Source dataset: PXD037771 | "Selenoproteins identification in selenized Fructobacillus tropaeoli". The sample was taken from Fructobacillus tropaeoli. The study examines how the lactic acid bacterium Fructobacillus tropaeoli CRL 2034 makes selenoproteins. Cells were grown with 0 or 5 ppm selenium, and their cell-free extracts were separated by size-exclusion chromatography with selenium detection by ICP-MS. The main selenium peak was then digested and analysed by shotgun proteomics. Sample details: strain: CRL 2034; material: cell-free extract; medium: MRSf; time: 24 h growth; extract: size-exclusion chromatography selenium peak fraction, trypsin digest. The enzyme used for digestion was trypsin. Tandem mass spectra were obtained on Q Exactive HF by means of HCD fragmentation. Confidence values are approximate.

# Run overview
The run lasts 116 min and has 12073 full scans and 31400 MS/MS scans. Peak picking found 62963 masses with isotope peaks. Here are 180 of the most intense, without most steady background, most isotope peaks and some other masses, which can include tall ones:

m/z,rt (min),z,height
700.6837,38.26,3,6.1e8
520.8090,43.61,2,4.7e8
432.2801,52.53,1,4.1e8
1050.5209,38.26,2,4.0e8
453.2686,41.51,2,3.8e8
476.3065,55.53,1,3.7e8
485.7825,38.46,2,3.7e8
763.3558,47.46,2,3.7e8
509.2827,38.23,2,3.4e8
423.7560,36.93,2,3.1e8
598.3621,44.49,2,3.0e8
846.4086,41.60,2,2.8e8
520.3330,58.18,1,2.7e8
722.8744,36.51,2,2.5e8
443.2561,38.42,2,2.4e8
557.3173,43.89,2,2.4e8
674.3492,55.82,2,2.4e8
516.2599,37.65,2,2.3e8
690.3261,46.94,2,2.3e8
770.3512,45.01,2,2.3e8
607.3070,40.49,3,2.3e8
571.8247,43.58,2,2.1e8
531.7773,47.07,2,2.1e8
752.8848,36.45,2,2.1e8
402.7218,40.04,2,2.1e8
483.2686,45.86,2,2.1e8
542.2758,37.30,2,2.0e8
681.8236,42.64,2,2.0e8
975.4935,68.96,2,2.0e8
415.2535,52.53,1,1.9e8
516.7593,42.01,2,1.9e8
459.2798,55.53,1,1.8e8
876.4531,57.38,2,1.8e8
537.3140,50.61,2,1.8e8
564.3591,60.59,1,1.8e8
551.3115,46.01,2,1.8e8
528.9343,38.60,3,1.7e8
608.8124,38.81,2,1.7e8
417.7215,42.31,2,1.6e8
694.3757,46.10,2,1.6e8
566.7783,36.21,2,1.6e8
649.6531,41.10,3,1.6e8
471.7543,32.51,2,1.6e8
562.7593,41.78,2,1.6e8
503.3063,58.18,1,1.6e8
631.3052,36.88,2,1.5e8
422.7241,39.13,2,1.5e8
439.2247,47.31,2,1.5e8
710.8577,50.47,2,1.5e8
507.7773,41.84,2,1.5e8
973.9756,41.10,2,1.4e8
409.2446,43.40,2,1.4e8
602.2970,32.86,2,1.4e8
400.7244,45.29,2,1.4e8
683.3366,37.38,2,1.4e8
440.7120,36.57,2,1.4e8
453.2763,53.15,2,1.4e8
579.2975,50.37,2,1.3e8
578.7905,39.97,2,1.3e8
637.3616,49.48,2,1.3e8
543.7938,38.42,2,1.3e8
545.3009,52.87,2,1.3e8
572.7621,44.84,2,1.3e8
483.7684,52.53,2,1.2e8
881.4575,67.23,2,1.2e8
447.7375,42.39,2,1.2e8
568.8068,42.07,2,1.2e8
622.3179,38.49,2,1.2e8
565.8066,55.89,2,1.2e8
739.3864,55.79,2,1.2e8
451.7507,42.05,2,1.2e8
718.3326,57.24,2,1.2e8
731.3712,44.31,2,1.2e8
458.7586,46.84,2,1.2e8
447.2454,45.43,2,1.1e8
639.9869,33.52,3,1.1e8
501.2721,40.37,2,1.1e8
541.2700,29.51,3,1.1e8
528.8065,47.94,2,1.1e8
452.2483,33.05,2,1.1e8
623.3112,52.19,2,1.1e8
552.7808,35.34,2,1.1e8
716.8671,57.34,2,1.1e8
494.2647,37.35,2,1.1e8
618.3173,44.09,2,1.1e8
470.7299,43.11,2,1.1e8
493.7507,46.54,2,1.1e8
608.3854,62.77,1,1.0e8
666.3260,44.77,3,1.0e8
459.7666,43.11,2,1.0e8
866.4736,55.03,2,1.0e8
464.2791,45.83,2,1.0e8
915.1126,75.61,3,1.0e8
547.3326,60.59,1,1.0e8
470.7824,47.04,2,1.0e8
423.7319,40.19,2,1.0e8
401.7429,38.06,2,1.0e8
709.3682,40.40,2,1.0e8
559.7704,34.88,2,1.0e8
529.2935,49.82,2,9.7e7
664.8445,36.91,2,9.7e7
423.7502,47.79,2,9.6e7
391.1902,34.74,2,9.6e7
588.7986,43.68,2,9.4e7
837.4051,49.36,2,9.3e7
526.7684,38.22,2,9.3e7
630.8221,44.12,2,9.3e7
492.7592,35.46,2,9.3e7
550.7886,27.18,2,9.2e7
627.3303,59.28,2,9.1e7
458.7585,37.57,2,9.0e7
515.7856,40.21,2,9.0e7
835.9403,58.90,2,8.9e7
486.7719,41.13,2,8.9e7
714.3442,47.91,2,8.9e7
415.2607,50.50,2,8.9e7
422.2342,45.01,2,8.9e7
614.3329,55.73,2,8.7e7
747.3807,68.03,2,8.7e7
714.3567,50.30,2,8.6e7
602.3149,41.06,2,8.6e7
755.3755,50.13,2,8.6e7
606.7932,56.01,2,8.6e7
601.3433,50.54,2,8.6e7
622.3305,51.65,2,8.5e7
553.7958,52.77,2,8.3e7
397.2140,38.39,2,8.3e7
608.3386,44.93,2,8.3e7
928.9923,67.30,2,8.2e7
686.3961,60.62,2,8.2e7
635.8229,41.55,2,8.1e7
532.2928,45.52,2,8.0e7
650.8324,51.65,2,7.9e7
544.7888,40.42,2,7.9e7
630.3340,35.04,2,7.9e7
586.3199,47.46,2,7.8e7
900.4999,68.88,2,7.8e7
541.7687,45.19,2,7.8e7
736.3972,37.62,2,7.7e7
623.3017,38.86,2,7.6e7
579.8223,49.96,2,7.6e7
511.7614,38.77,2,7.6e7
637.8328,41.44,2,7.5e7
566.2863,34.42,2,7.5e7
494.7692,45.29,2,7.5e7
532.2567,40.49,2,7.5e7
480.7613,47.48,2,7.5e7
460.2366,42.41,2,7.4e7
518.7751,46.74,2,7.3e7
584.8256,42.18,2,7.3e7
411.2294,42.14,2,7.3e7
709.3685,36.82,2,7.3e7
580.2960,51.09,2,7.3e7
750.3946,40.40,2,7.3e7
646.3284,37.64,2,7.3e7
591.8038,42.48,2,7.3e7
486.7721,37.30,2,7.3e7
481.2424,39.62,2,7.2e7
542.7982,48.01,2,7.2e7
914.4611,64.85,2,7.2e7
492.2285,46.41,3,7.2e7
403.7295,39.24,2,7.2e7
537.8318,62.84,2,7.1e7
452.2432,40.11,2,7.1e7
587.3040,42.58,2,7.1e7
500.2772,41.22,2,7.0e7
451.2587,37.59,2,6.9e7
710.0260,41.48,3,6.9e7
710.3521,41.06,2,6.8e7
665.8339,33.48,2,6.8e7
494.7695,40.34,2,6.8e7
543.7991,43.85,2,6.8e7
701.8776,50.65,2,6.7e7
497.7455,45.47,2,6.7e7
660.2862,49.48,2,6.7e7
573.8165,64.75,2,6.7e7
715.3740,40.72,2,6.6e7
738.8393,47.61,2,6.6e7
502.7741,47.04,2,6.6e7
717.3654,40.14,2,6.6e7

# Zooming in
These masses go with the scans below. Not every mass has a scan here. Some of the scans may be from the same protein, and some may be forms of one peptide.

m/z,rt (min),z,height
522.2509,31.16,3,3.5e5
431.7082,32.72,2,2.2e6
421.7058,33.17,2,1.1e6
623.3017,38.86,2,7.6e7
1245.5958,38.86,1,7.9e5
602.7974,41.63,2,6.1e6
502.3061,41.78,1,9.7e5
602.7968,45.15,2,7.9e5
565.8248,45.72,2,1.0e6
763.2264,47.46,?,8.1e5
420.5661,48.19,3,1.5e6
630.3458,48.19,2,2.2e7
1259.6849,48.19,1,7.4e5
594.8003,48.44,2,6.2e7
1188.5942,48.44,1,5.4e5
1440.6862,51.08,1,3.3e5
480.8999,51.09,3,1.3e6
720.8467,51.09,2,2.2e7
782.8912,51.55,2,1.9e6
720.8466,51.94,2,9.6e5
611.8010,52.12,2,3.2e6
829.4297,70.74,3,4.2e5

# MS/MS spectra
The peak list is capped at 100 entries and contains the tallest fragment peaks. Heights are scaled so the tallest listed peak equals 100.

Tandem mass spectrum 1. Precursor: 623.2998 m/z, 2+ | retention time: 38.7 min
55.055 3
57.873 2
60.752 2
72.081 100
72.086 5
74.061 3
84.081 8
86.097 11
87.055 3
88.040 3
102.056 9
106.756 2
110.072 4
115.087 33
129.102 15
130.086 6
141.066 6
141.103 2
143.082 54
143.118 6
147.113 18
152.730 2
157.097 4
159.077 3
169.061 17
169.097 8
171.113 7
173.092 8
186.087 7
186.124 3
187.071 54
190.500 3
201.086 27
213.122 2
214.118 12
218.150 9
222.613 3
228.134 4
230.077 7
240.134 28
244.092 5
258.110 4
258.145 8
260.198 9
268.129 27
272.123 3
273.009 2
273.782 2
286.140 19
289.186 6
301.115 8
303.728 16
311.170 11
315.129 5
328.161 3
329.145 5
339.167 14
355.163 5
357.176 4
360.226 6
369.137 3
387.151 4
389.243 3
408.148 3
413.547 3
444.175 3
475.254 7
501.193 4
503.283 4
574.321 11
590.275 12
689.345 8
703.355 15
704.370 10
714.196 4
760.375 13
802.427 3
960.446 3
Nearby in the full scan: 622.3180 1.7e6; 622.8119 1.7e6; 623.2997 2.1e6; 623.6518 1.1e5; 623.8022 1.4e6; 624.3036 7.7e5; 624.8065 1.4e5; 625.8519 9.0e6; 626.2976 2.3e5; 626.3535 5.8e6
Peptide candidates:
#1 EGVAEADANELK | 99%
From: Large ribosomal subunit protein bL12 (rplL, A0A3F3H2B6)
Peak annotations: imm(V) (72.081); imm(K-NH3) (84.081); imm(L/I) (86.097); imm(N) (87.055); imm(D) (88.040); a(1) (102.056); y(1)-H2O (129.102); y(1)-NH3 (130.086); int VA-CO (143.118); y(1) (147.113); int GV (157.097); a(2) (159.077); b(2)-H2O (169.061); int VA (171.113); int AE-CO (173.092); int AN (186.087); b(2) (187.071); int AE (201.086); int GVA (228.134); int NE (244.092); int ADA (258.110); a(3) (258.145); y(2) (260.198); b(3)-H2O (268.129); int AEA (272.123); b(3) (286.140); int DAN (301.115); int ANE (315.129); b(4)-H2O (339.167); b(4) (357.176); int AEAD (387.151); y(3) (389.243); y(4) (503.283); y(5) (574.321); y(6) (689.345); y(7) (760.375)

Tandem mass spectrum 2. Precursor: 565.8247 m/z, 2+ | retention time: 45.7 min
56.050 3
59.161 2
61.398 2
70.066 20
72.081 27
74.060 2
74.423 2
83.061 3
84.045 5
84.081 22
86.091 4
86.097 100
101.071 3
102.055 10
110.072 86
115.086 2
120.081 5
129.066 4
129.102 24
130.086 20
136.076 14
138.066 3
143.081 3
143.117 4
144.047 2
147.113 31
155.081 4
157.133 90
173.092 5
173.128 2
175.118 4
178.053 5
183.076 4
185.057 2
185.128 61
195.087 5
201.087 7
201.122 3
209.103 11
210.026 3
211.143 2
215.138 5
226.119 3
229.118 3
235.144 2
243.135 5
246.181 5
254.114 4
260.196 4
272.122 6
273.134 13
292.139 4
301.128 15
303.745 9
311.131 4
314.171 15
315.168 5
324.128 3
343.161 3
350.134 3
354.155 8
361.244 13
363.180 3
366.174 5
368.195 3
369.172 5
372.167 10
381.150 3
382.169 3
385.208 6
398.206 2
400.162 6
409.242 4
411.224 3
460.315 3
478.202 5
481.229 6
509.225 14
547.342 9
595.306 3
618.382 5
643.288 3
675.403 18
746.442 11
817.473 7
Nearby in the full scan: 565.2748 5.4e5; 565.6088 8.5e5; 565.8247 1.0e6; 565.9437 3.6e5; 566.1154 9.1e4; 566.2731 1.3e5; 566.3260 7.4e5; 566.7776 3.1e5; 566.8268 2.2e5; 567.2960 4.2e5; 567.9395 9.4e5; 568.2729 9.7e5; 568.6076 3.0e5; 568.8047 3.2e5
Peptide candidates:
#1 ALEAAGASVTLK | 99%
From: Large ribosomal subunit protein bL12 (rplL, A0A3F3H2B6)
Peak annotations: imm(V) (72.081); imm(T) (74.060); imm(E-H2O) (84.045); imm(K-NH3) (84.081); imm(L/I) (86.097); int AG-CO (101.071); imm(E) (102.055); int AA-CO (115.086); int AG (129.066); y(1)-H2O (129.102); y(1)-NH3 (130.086); int AA (143.081); y(1) (147.113); a(2) (157.133); int EA-CO (173.092); int VT-CO (173.128); int EA-H2O (183.076); b(2) (185.128); int EA (201.087); int VT (201.122); int TL (215.138); int LE (243.135); int EAA-H2O (254.114); y(2) (260.196); int EAA (272.122); b(3) (314.171); int GASV (315.168); y(3) (361.244); b(4) (385.208); y(9)²⁺ (409.242); y(4) (460.315); y(5) (547.342); y(6) (618.382); y(7) (675.403); y(8) (746.442); y(9) (817.473)

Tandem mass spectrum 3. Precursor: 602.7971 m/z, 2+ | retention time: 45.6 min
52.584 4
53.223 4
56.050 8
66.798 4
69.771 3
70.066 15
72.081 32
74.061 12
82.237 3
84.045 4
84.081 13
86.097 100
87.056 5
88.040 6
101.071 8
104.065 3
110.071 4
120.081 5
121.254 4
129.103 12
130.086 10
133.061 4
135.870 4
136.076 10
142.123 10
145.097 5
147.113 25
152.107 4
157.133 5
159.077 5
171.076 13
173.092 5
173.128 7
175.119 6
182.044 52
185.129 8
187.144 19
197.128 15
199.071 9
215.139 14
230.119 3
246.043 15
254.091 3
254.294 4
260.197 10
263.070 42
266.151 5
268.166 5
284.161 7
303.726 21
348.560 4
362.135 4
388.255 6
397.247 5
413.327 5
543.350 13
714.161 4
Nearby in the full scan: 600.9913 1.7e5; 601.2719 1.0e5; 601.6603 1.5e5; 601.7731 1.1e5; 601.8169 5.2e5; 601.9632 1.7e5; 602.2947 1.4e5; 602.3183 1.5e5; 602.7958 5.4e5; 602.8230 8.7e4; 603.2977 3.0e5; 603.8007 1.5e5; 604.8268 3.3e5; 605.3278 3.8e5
Peptide candidates:
#1 DM(+15.99)VDNAPSVIK | 99%
From: Large ribosomal subunit protein bL12 (rplL, A0A3F3H2B6)
Peak annotations: imm(P) (70.066); imm(V) (72.081); imm(K-NH3) (84.081); imm(L/I) (86.097); imm(N) (87.056); a(1) (88.040); y(1)-H2O (129.103); y(1)-NH3 (130.086); y(1) (147.113); b(2)-CH4SO (199.071); y(2) (260.197); b(2) (263.070); int PSV-H2O (266.151); int PSV (284.161); b(3) (362.135); int PSVI (397.247); y(5) (543.350)

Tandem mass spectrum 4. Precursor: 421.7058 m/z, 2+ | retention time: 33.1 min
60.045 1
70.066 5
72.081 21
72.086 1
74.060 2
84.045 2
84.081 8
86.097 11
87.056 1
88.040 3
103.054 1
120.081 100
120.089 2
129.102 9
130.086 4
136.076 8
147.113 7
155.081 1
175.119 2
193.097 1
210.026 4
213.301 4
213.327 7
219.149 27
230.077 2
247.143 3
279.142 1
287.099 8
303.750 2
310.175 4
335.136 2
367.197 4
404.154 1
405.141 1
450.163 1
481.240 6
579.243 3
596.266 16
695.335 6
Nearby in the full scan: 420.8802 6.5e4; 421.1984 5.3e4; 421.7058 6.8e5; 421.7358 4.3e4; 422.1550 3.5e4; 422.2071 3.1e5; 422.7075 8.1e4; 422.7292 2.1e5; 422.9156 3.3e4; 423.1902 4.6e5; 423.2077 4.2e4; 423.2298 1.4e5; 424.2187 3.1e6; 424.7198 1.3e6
Peptide candidates:
#1 FVDNGYK | 99%
From: Teichoic acid (WcaJ (R53137_KAKDMLNK_00471, A0ABN9YN45)
Peak annotations: imm(V) (72.081); imm(K-NH3) (84.081); imm(N) (87.056); imm(D) (88.040); imm(F) (120.081); y(1)-H2O (129.102); y(1)-NH3 (130.086); imm(Y) (136.076); y(1) (147.113); a(2) (219.149); int DN (230.077); b(2) (247.143); int DNG (287.099); y(2) (310.175); int NGY (335.136); y(3) (367.197); int DNGY (450.163); y(4) (481.240); y(5)-NH3 (579.243); y(5) (596.266); y(6) (695.335)

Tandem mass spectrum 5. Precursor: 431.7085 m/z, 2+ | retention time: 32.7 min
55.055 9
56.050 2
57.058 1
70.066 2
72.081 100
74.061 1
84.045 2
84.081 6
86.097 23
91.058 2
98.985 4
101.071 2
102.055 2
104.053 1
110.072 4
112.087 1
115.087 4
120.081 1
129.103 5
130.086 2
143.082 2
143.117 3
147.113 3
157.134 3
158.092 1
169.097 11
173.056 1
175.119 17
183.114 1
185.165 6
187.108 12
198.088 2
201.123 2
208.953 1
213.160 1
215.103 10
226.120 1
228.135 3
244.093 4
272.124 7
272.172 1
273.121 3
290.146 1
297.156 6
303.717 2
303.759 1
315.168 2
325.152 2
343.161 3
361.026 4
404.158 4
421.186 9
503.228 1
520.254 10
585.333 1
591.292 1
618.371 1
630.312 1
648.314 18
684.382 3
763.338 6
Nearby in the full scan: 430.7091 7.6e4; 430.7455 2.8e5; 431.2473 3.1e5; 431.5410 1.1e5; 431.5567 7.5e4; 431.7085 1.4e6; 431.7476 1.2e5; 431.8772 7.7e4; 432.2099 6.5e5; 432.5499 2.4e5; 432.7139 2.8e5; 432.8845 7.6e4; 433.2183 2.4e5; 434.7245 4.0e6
Peptide candidates: not identified

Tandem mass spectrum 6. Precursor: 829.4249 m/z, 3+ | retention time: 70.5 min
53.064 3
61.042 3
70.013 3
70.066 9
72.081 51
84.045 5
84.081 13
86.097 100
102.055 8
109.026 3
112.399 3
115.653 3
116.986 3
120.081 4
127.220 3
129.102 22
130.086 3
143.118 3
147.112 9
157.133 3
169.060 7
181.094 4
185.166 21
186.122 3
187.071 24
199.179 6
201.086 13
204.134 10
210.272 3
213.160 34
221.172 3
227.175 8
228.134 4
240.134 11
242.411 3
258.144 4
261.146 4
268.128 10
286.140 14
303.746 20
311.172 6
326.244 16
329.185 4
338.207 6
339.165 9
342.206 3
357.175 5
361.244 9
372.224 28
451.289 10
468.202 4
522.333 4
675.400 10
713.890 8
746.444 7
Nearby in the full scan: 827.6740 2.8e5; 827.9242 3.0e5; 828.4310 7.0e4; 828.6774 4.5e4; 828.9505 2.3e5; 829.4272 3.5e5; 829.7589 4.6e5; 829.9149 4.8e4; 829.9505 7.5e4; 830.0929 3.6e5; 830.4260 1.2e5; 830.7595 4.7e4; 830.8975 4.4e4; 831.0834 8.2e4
Compared with scan 1, this peptide measures about 1240.67 Da heavier. Recurring here: that scan's b(2), b(3), b(4) and y(1).
Peptide candidates:
#1 EGVAEADANELKEALEAAGASVTLK | 90%
From: Large ribosomal subunit protein bL12 (rplL, A0A3F3H2B6)
Peak annotations: imm(V) (72.081); imm(E-H2O) (84.045); imm(K-NH3) (84.081); imm(L/I) (86.097); a(1) (102.055); y(1)-H2O (129.102); y(1)-NH3 (130.086); y(1) (147.112); b(2)-H2O (169.060); b(2) (187.071); int AE (201.086); int GVA (228.134); a(3) (258.144); b(3)-H2O (268.128); b(3) (286.140); a(4) (329.185); y(7)²⁺ (338.207); b(4)-H2O (339.165); b(4) (357.175); y(3) (361.244); b(5)-H2O (468.202); y(7) (675.400); y(8) (746.444)

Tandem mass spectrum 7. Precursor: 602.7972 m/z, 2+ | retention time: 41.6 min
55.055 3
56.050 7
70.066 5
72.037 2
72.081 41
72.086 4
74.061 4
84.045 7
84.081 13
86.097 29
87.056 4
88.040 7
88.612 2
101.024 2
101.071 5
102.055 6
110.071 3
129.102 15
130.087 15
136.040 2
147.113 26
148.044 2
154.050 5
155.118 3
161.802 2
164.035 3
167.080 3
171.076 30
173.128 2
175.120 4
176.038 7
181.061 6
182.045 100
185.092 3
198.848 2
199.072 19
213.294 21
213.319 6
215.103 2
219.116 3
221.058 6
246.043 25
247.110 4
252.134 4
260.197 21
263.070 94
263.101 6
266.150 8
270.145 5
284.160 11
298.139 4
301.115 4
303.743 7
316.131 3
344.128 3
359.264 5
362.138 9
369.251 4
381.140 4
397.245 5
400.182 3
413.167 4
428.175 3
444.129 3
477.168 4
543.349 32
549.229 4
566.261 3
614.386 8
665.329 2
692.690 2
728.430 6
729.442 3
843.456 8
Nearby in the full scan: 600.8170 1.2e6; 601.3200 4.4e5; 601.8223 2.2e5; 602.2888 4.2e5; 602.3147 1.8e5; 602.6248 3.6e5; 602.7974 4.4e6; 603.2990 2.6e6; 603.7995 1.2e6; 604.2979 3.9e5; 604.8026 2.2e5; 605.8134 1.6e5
Same precursor as scan 3, but 4 min earlier. The peaks in common include that scan's b(2), b(3), y(1), y(2) and y(5).
Peptide candidates:
#1 DM(+15.99)VDNAPSVIK | 99%
From: Large ribosomal subunit protein bL12 (rplL, A0A3F3H2B6)
Peak annotations: imm(P) (70.066); imm(V) (72.081); imm(K-NH3) (84.081); imm(L/I) (86.097); imm(N) (87.056); a(1) (88.040); y(1)-H2O (129.102); y(1)-NH3 (130.087); y(1) (147.113); int PS-H2O (167.080); int PS (185.092); b(2)-CH4SO (199.072); int VD (215.103); int M(+15.99)V-CO (219.116); int M(+15.99)V (247.110); y(2) (260.197); b(2) (263.070); int PSV-H2O (266.150); int PSV (284.160); b(3)-CH4SO (298.139); int DNA (301.115); b(3)-H2O (344.128); y(3) (359.264); b(3) (362.138); int PSVI (397.245); int VDNA (400.182); b(4)-CH4SO (413.167); b(4) (477.168); y(5) (543.349); y(6) (614.386); y(7) (728.430); y(8) (843.456)

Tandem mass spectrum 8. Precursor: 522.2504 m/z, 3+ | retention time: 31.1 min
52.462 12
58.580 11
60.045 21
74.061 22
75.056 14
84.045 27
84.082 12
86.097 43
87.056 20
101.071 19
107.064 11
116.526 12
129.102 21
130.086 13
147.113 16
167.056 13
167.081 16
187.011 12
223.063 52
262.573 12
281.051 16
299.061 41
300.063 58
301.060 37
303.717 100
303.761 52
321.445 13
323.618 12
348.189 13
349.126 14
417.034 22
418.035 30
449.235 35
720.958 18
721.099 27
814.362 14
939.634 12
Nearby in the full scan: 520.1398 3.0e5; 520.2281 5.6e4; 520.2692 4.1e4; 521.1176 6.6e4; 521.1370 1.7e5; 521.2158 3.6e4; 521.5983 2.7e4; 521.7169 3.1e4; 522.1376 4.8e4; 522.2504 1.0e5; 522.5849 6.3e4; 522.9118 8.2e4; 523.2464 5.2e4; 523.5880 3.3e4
Peptide candidates: unidentified

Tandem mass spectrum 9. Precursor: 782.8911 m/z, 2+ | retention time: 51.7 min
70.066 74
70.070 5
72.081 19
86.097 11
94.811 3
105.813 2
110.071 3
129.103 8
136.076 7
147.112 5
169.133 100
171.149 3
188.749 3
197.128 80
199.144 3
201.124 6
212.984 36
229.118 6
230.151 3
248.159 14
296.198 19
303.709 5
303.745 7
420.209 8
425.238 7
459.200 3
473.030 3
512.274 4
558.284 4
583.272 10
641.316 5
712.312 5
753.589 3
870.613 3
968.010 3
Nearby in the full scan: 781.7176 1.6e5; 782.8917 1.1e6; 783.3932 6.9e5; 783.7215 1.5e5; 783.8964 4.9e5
Peptide candidates:
#1 PVVESELVEYGDTK | 99%
From: Teichoic acid (WcaJ (R53137_KAKDMLNK_00471, A0ABN9YN45)
Peak annotations: imm(P) (70.066); imm(V) (72.081); imm(L/I) (86.097); y(1)-H2O (129.103); imm(Y) (136.076); y(1) (147.112); a(2) (169.133); int VV-CO (171.149); b(2) (197.128); int VV (199.144); int VE-CO (201.124); int VE (229.118); y(2)-H2O (230.151); y(2) (248.159); b(3) (296.198); y(4) (420.209); b(4) (425.238); b(5) (512.274); y(5) (583.272); b(6) (641.316); y(6) (712.312)

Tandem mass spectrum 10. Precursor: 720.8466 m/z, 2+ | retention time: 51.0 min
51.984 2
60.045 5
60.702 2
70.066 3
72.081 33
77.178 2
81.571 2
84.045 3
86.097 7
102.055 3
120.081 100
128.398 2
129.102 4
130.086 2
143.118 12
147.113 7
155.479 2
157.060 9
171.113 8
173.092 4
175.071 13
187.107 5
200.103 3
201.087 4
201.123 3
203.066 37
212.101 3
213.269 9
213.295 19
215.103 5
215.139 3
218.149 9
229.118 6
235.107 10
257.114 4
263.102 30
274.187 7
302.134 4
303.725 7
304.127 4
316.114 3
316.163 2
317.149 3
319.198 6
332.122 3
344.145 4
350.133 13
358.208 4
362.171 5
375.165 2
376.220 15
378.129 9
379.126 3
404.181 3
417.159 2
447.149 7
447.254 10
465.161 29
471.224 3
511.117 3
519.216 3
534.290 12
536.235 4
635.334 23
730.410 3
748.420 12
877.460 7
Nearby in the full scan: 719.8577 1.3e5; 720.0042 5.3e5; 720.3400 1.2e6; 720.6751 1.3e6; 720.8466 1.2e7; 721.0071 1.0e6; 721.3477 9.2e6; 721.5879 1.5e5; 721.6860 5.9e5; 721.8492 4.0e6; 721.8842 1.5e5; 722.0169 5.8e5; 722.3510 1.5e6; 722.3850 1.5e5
Peptide candidates:
#1 SDFDVELTSAGTAK | 99%
From: Large ribosomal subunit protein bL12 (rplL, A0A3F3H2B6)
Peak annotations: a(1) (60.045); imm(V) (72.081); imm(E-H2O) (84.045); imm(L/I) (86.097); imm(E) (102.055); imm(F) (120.081); y(1)-H2O (129.102); y(1)-NH3 (130.086); y(1) (147.113); int TA (173.092); a(2) (175.071); int DV-CO (187.107); y(2)-NH3 (201.123); b(2) (203.066); int DV (215.103); int LT (215.139); y(2) (218.149); int VE (229.118); int DF-CO (235.107); int DF (263.102); y(3) (319.198); b(3)-H2O (332.122); int DVE (344.145); b(3) (350.133); y(4)-H2O (358.208); int FDV (362.171); y(4) (376.220); int DFD (378.129); b(4)-H2O (447.149); y(5) (447.254); b(4) (465.161); y(6) (534.290); y(7) (635.334); y(8)-H2O (730.410); y(8) (748.420); y(9) (877.460)

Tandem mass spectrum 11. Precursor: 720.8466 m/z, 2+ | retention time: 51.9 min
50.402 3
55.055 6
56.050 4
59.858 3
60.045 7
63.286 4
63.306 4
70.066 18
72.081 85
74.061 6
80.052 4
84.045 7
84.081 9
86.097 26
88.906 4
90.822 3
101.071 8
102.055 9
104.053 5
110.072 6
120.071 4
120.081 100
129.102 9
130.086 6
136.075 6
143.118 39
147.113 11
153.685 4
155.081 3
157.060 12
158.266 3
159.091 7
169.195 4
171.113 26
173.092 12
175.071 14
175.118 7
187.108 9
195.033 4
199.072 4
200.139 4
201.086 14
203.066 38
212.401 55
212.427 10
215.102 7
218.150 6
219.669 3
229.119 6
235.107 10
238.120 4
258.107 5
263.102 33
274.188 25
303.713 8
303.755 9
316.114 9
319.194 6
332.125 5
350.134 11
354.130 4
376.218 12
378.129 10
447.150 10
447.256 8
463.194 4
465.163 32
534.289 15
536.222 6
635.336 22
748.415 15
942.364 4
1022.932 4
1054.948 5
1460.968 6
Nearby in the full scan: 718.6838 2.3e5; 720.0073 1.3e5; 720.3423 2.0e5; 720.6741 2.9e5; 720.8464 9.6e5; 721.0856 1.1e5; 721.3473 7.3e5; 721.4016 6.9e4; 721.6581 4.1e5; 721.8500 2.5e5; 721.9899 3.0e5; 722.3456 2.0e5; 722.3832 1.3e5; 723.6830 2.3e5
The same precursor as scan 10. Recurring here: scan 10's y(1), y(2), y(3), y(4), y(5), y(6), y(7) and y(8).
Peptide candidates:
#1 SDFDVELTSAGTAK | 99%
From: Large ribosomal subunit protein bL12 (rplL, A0A3F3H2B6)
Peak annotations: a(1) (60.045); imm(V) (72.081); imm(T) (74.061); imm(E-H2O) (84.045); imm(K-NH3) (84.081); imm(L/I) (86.097); imm(E) (102.055); imm(F) (120.081); y(1)-H2O (129.102); y(1)-NH3 (130.086); y(1) (147.113); int TA-H2O (155.081); int TA (173.092); a(2) (175.071); int DV-CO (187.108); y(2)-H2O (200.139); b(2) (203.066); int DV (215.102); y(2) (218.150); int VE (229.119); int DF-CO (235.107); int DF (263.102); y(3) (319.194); b(3)-H2O (332.125); b(3) (350.134); y(4) (376.218); int DFD (378.129); b(4)-H2O (447.150); y(5) (447.256); b(4) (465.163); y(6) (534.289); y(7) (635.336); y(8) (748.415)

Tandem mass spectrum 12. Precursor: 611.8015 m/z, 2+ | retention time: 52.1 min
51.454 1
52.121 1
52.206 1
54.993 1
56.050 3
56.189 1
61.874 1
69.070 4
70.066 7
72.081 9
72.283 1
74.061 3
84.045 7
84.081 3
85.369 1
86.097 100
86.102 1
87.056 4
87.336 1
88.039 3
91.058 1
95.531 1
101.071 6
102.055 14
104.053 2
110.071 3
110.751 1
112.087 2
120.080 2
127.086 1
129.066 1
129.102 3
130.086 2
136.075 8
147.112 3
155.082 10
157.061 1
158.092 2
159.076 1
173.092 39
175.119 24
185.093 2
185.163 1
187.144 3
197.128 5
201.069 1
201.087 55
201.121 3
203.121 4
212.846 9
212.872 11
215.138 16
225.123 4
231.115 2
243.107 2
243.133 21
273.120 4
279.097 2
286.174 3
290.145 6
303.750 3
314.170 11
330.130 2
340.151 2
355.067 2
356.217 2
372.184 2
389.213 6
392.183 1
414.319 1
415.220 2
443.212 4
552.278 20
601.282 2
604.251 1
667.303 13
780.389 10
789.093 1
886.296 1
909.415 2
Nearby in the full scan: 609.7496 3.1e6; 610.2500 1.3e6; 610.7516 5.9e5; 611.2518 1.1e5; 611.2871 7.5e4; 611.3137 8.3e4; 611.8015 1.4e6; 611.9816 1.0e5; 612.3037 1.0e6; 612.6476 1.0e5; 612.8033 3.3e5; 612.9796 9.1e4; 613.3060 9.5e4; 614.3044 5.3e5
Peptide candidates:
#1 AEIELDYVDR | 99%
From: Teichoic acid (WcaJ (R53137_KAKDMLNK_00471, A0ABN9YN45)
Peak annotations: imm(V) (72.081); imm(E-H2O) (84.045); imm(L/I) (86.097); imm(D) (88.039); imm(E) (102.055); imm(R-NH3) (112.087); imm(Y) (136.075); y(1)-NH3 (158.092); a(2) (173.092); y(1) (175.119); b(2) (201.087); int EI-CO (215.138); int EI-H2O (225.123); int EI (243.133); y(2)-NH3 (273.120); int DY (279.097); a(3) (286.174); y(2) (290.145); b(3) (314.170); int IEL (356.217); y(3)-NH3 (372.184); y(3) (389.213); int LDY (392.183); a(4) (415.220); b(4) (443.212); y(4) (552.278); y(5) (667.303); y(6) (780.389)

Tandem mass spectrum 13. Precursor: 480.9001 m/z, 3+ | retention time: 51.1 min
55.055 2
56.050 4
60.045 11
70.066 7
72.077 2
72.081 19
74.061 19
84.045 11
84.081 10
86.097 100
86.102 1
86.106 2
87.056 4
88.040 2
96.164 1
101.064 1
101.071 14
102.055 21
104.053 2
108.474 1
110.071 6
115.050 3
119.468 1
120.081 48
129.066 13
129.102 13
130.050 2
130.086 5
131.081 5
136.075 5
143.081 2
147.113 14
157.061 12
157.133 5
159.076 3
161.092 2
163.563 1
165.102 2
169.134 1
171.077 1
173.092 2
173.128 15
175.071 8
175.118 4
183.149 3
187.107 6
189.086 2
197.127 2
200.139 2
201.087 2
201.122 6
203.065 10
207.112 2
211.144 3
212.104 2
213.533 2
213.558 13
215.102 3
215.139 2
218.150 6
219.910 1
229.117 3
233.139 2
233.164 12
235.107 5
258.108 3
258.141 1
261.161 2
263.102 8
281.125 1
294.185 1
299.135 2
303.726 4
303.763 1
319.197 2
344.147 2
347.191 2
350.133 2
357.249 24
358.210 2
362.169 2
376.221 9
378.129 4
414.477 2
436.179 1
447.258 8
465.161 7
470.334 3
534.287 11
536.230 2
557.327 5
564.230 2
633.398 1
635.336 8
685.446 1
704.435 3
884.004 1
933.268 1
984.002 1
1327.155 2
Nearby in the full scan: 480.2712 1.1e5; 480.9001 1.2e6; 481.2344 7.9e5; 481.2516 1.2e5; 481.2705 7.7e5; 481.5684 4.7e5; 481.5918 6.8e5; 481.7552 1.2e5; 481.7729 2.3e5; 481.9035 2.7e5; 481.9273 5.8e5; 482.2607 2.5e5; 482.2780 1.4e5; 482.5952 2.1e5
The same neutral mass as scan 10, at another charge and at about the same time. Shared peaks include scan 10's b(4), y(1), y(2), y(3), y(4), y(5), y(6) and y(7).
Peptide candidates:
#1 SDFDVELTSAGTAK | 99%
From: Large ribosomal subunit protein bL12 (rplL, A0A3F3H2B6)
Peak annotations: a(1) (60.045); imm(V) (72.081); y(1)²⁺ (74.061); imm(E-H2O) (84.045); imm(K-NH3) (84.081); imm(L/I) (86.097); imm(D) (88.040); y(2)-NH3²⁺ (101.064); int AG-CO (101.071); imm(E) (102.055); imm(F) (120.081); int AG (129.066); y(1)-H2O (129.102); y(1)-NH3 (130.086); int SA-CO (131.081); y(1) (147.113); int SA (159.076); int TS-CO (161.092); int TS-H2O (171.077); int TA (173.092); a(2) (175.071); int DV-CO (187.107); int TS (189.086); int LT-H2O (197.127); y(2)-H2O (200.139); y(2)-NH3 (201.122); b(2) (203.065); int DV (215.102); int LT (215.139); y(2) (218.150); int VE (229.117); int DF-CO (235.107); int DF (263.102); y(3) (319.197); int DVE (344.147); b(3) (350.133); y(4)-H2O (358.210); int FDV (362.169); y(4) (376.221); int DFD (378.129); y(5) (447.258); b(4) (465.161); y(6) (534.287); b(5) (564.230); y(7) (635.336)

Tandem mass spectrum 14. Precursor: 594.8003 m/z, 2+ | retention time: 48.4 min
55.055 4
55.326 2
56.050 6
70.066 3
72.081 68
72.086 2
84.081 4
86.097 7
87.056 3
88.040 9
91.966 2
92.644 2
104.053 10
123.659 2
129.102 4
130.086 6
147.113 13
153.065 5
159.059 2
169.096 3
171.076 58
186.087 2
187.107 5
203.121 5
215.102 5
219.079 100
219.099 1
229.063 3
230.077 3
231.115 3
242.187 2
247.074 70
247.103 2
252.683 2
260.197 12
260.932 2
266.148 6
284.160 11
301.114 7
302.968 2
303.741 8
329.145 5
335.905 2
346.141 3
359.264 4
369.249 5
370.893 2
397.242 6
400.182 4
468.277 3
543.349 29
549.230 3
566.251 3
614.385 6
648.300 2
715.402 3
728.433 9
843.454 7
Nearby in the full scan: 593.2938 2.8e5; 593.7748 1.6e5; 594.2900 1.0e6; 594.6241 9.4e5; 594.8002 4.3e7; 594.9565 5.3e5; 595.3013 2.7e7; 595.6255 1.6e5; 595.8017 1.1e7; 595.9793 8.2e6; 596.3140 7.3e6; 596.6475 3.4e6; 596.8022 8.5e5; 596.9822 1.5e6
Against scan 3, the neutral mass is about 15.99 Da lighter. The peaks in common include that scan's y(1), y(2) and y(5). Moved by the same mass: that scan's b(2) to 247.074, b(3) to 346.141.
Peptide candidates:
#1 DMVDNAPSVIK | 99%
From: Large ribosomal subunit protein bL12 (rplL, A0A3F3H2B6)
Peak annotations: imm(P) (70.066); imm(V) (72.081); imm(K-NH3) (84.081); imm(L/I) (86.097); imm(N) (87.056); a(1) (88.040); imm(M) (104.053); y(1)-H2O (129.102); y(1)-NH3 (130.086); y(1) (147.113); int AP (169.096); int NA (186.087); int SV (187.107); int MV-CO (203.121); int VD (215.102); a(2) (219.079); b(2)-H2O (229.063); int DN (230.077); int MV (231.115); y(2)-H2O (242.187); b(2) (247.074); y(2) (260.197); int PSV-H2O (266.148); int PSV (284.160); int DNA (301.114); int VDN (329.145); b(3) (346.141); y(3) (359.264); int PSVI (397.242); int VDNA (400.182); y(5) (543.349); y(6) (614.385); y(7) (728.433); y(8) (843.454)

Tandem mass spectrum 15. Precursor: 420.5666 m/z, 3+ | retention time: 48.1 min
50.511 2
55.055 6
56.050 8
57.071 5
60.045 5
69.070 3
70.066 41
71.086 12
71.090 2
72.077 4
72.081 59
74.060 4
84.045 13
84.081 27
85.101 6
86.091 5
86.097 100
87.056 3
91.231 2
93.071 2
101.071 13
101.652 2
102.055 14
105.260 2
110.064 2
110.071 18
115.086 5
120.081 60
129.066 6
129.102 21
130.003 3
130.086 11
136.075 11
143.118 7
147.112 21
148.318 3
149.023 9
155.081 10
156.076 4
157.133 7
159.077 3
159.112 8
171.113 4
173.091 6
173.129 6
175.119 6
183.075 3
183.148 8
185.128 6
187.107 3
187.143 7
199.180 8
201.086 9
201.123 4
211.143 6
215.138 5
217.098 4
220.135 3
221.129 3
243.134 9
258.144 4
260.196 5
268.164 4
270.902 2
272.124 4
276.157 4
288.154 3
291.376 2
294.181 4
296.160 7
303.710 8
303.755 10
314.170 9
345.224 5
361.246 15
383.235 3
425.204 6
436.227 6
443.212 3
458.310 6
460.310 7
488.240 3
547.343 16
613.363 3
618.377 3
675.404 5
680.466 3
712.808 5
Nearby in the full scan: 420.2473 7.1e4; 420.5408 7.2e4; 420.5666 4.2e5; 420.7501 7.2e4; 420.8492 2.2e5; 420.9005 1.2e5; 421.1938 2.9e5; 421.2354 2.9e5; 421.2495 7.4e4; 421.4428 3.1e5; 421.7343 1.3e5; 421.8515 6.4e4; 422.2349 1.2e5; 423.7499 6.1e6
Compared with scan 2, this peptide measures about 129.04 Da heavier. Recurring here: that scan's y(1), y(2), y(3), y(4), y(5), y(6) and y(7). Moved by the same mass: scan 2's b(2) to 314.170 (b(3) here), b(3) to 443.212 (b(4) here).
Peptide candidates:
#1 EALEAAGASVTLK | 99%
From: Large ribosomal subunit protein bL12 (rplL, A0A3F3H2B6)
Peak annotations: imm(S) (60.045); imm(V) (72.081); y(1)²⁺ (74.060); imm(E-H2O) (84.045); imm(K-NH3) (84.081); imm(L/I) (86.097); a(1) (102.055); y(1)-H2O (129.102); y(1)-NH3 (130.086); y(1) (147.112); a(2) (173.091); b(2)-H2O (183.075); b(2) (201.086); int ASV (258.144); y(2) (260.196); int EAA (272.124); int SVT (288.154); b(3)-H2O (296.160); b(3) (314.170); y(3) (361.246); b(4)-H2O (425.204); b(4) (443.212); y(4) (460.310); y(5) (547.343); y(6) (618.377); y(7) (675.404)

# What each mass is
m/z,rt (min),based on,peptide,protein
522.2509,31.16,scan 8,unknown,-
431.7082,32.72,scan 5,unknown,-
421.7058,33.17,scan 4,FVDNGYK,Teichoic acid (WcaJ (A0ABN9YN45)
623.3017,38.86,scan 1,EGVAEADANELK,rplL
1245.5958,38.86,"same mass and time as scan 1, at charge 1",EGVAEADANELK,rplL
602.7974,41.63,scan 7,DM(+15.99)VDNAPSVIK,rplL
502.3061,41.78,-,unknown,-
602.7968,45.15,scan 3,DM(+15.99)VDNAPSVIK,rplL
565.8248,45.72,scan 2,ALEAAGASVTLK,rplL
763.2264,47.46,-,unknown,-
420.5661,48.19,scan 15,EALEAAGASVTLK,rplL
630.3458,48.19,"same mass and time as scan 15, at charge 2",EALEAAGASVTLK,rplL
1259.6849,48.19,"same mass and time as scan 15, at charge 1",EALEAAGASVTLK,rplL
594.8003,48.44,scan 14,DMVDNAPSVIK,rplL
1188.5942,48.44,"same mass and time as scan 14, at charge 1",DMVDNAPSVIK,rplL
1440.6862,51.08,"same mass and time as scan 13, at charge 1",SDFDVELTSAGTAK,rplL
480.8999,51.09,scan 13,SDFDVELTSAGTAK,rplL
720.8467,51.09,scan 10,SDFDVELTSAGTAK,rplL
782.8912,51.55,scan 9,PVVESELVEYGDTK,Teichoic acid (WcaJ (A0ABN9YN45)
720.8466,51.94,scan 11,SDFDVELTSAGTAK,rplL
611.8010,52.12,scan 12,AEIELDYVDR,Teichoic acid (WcaJ (A0ABN9YN45)
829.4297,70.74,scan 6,EGVAEADANELKEALEAAGASVTLK,rplL

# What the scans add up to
- Scans 1, 2, 3, 6, 7, 10, 11, 13, 14 and 15: 6 peptides of Large ribosomal subunit protein bL12 (rplL, A0A3F3H2B6). These scans cover residues 54-67 and 87-122 of its 122 residues.
- Scans 4, 9 and 12: 3 peptides of Teichoic acid (WcaJ (R53137_KAKDMLNK_00471, A0ABN9YN45). These scans cover residues 86-92, 134-147 and 177-186 of its 210 residues.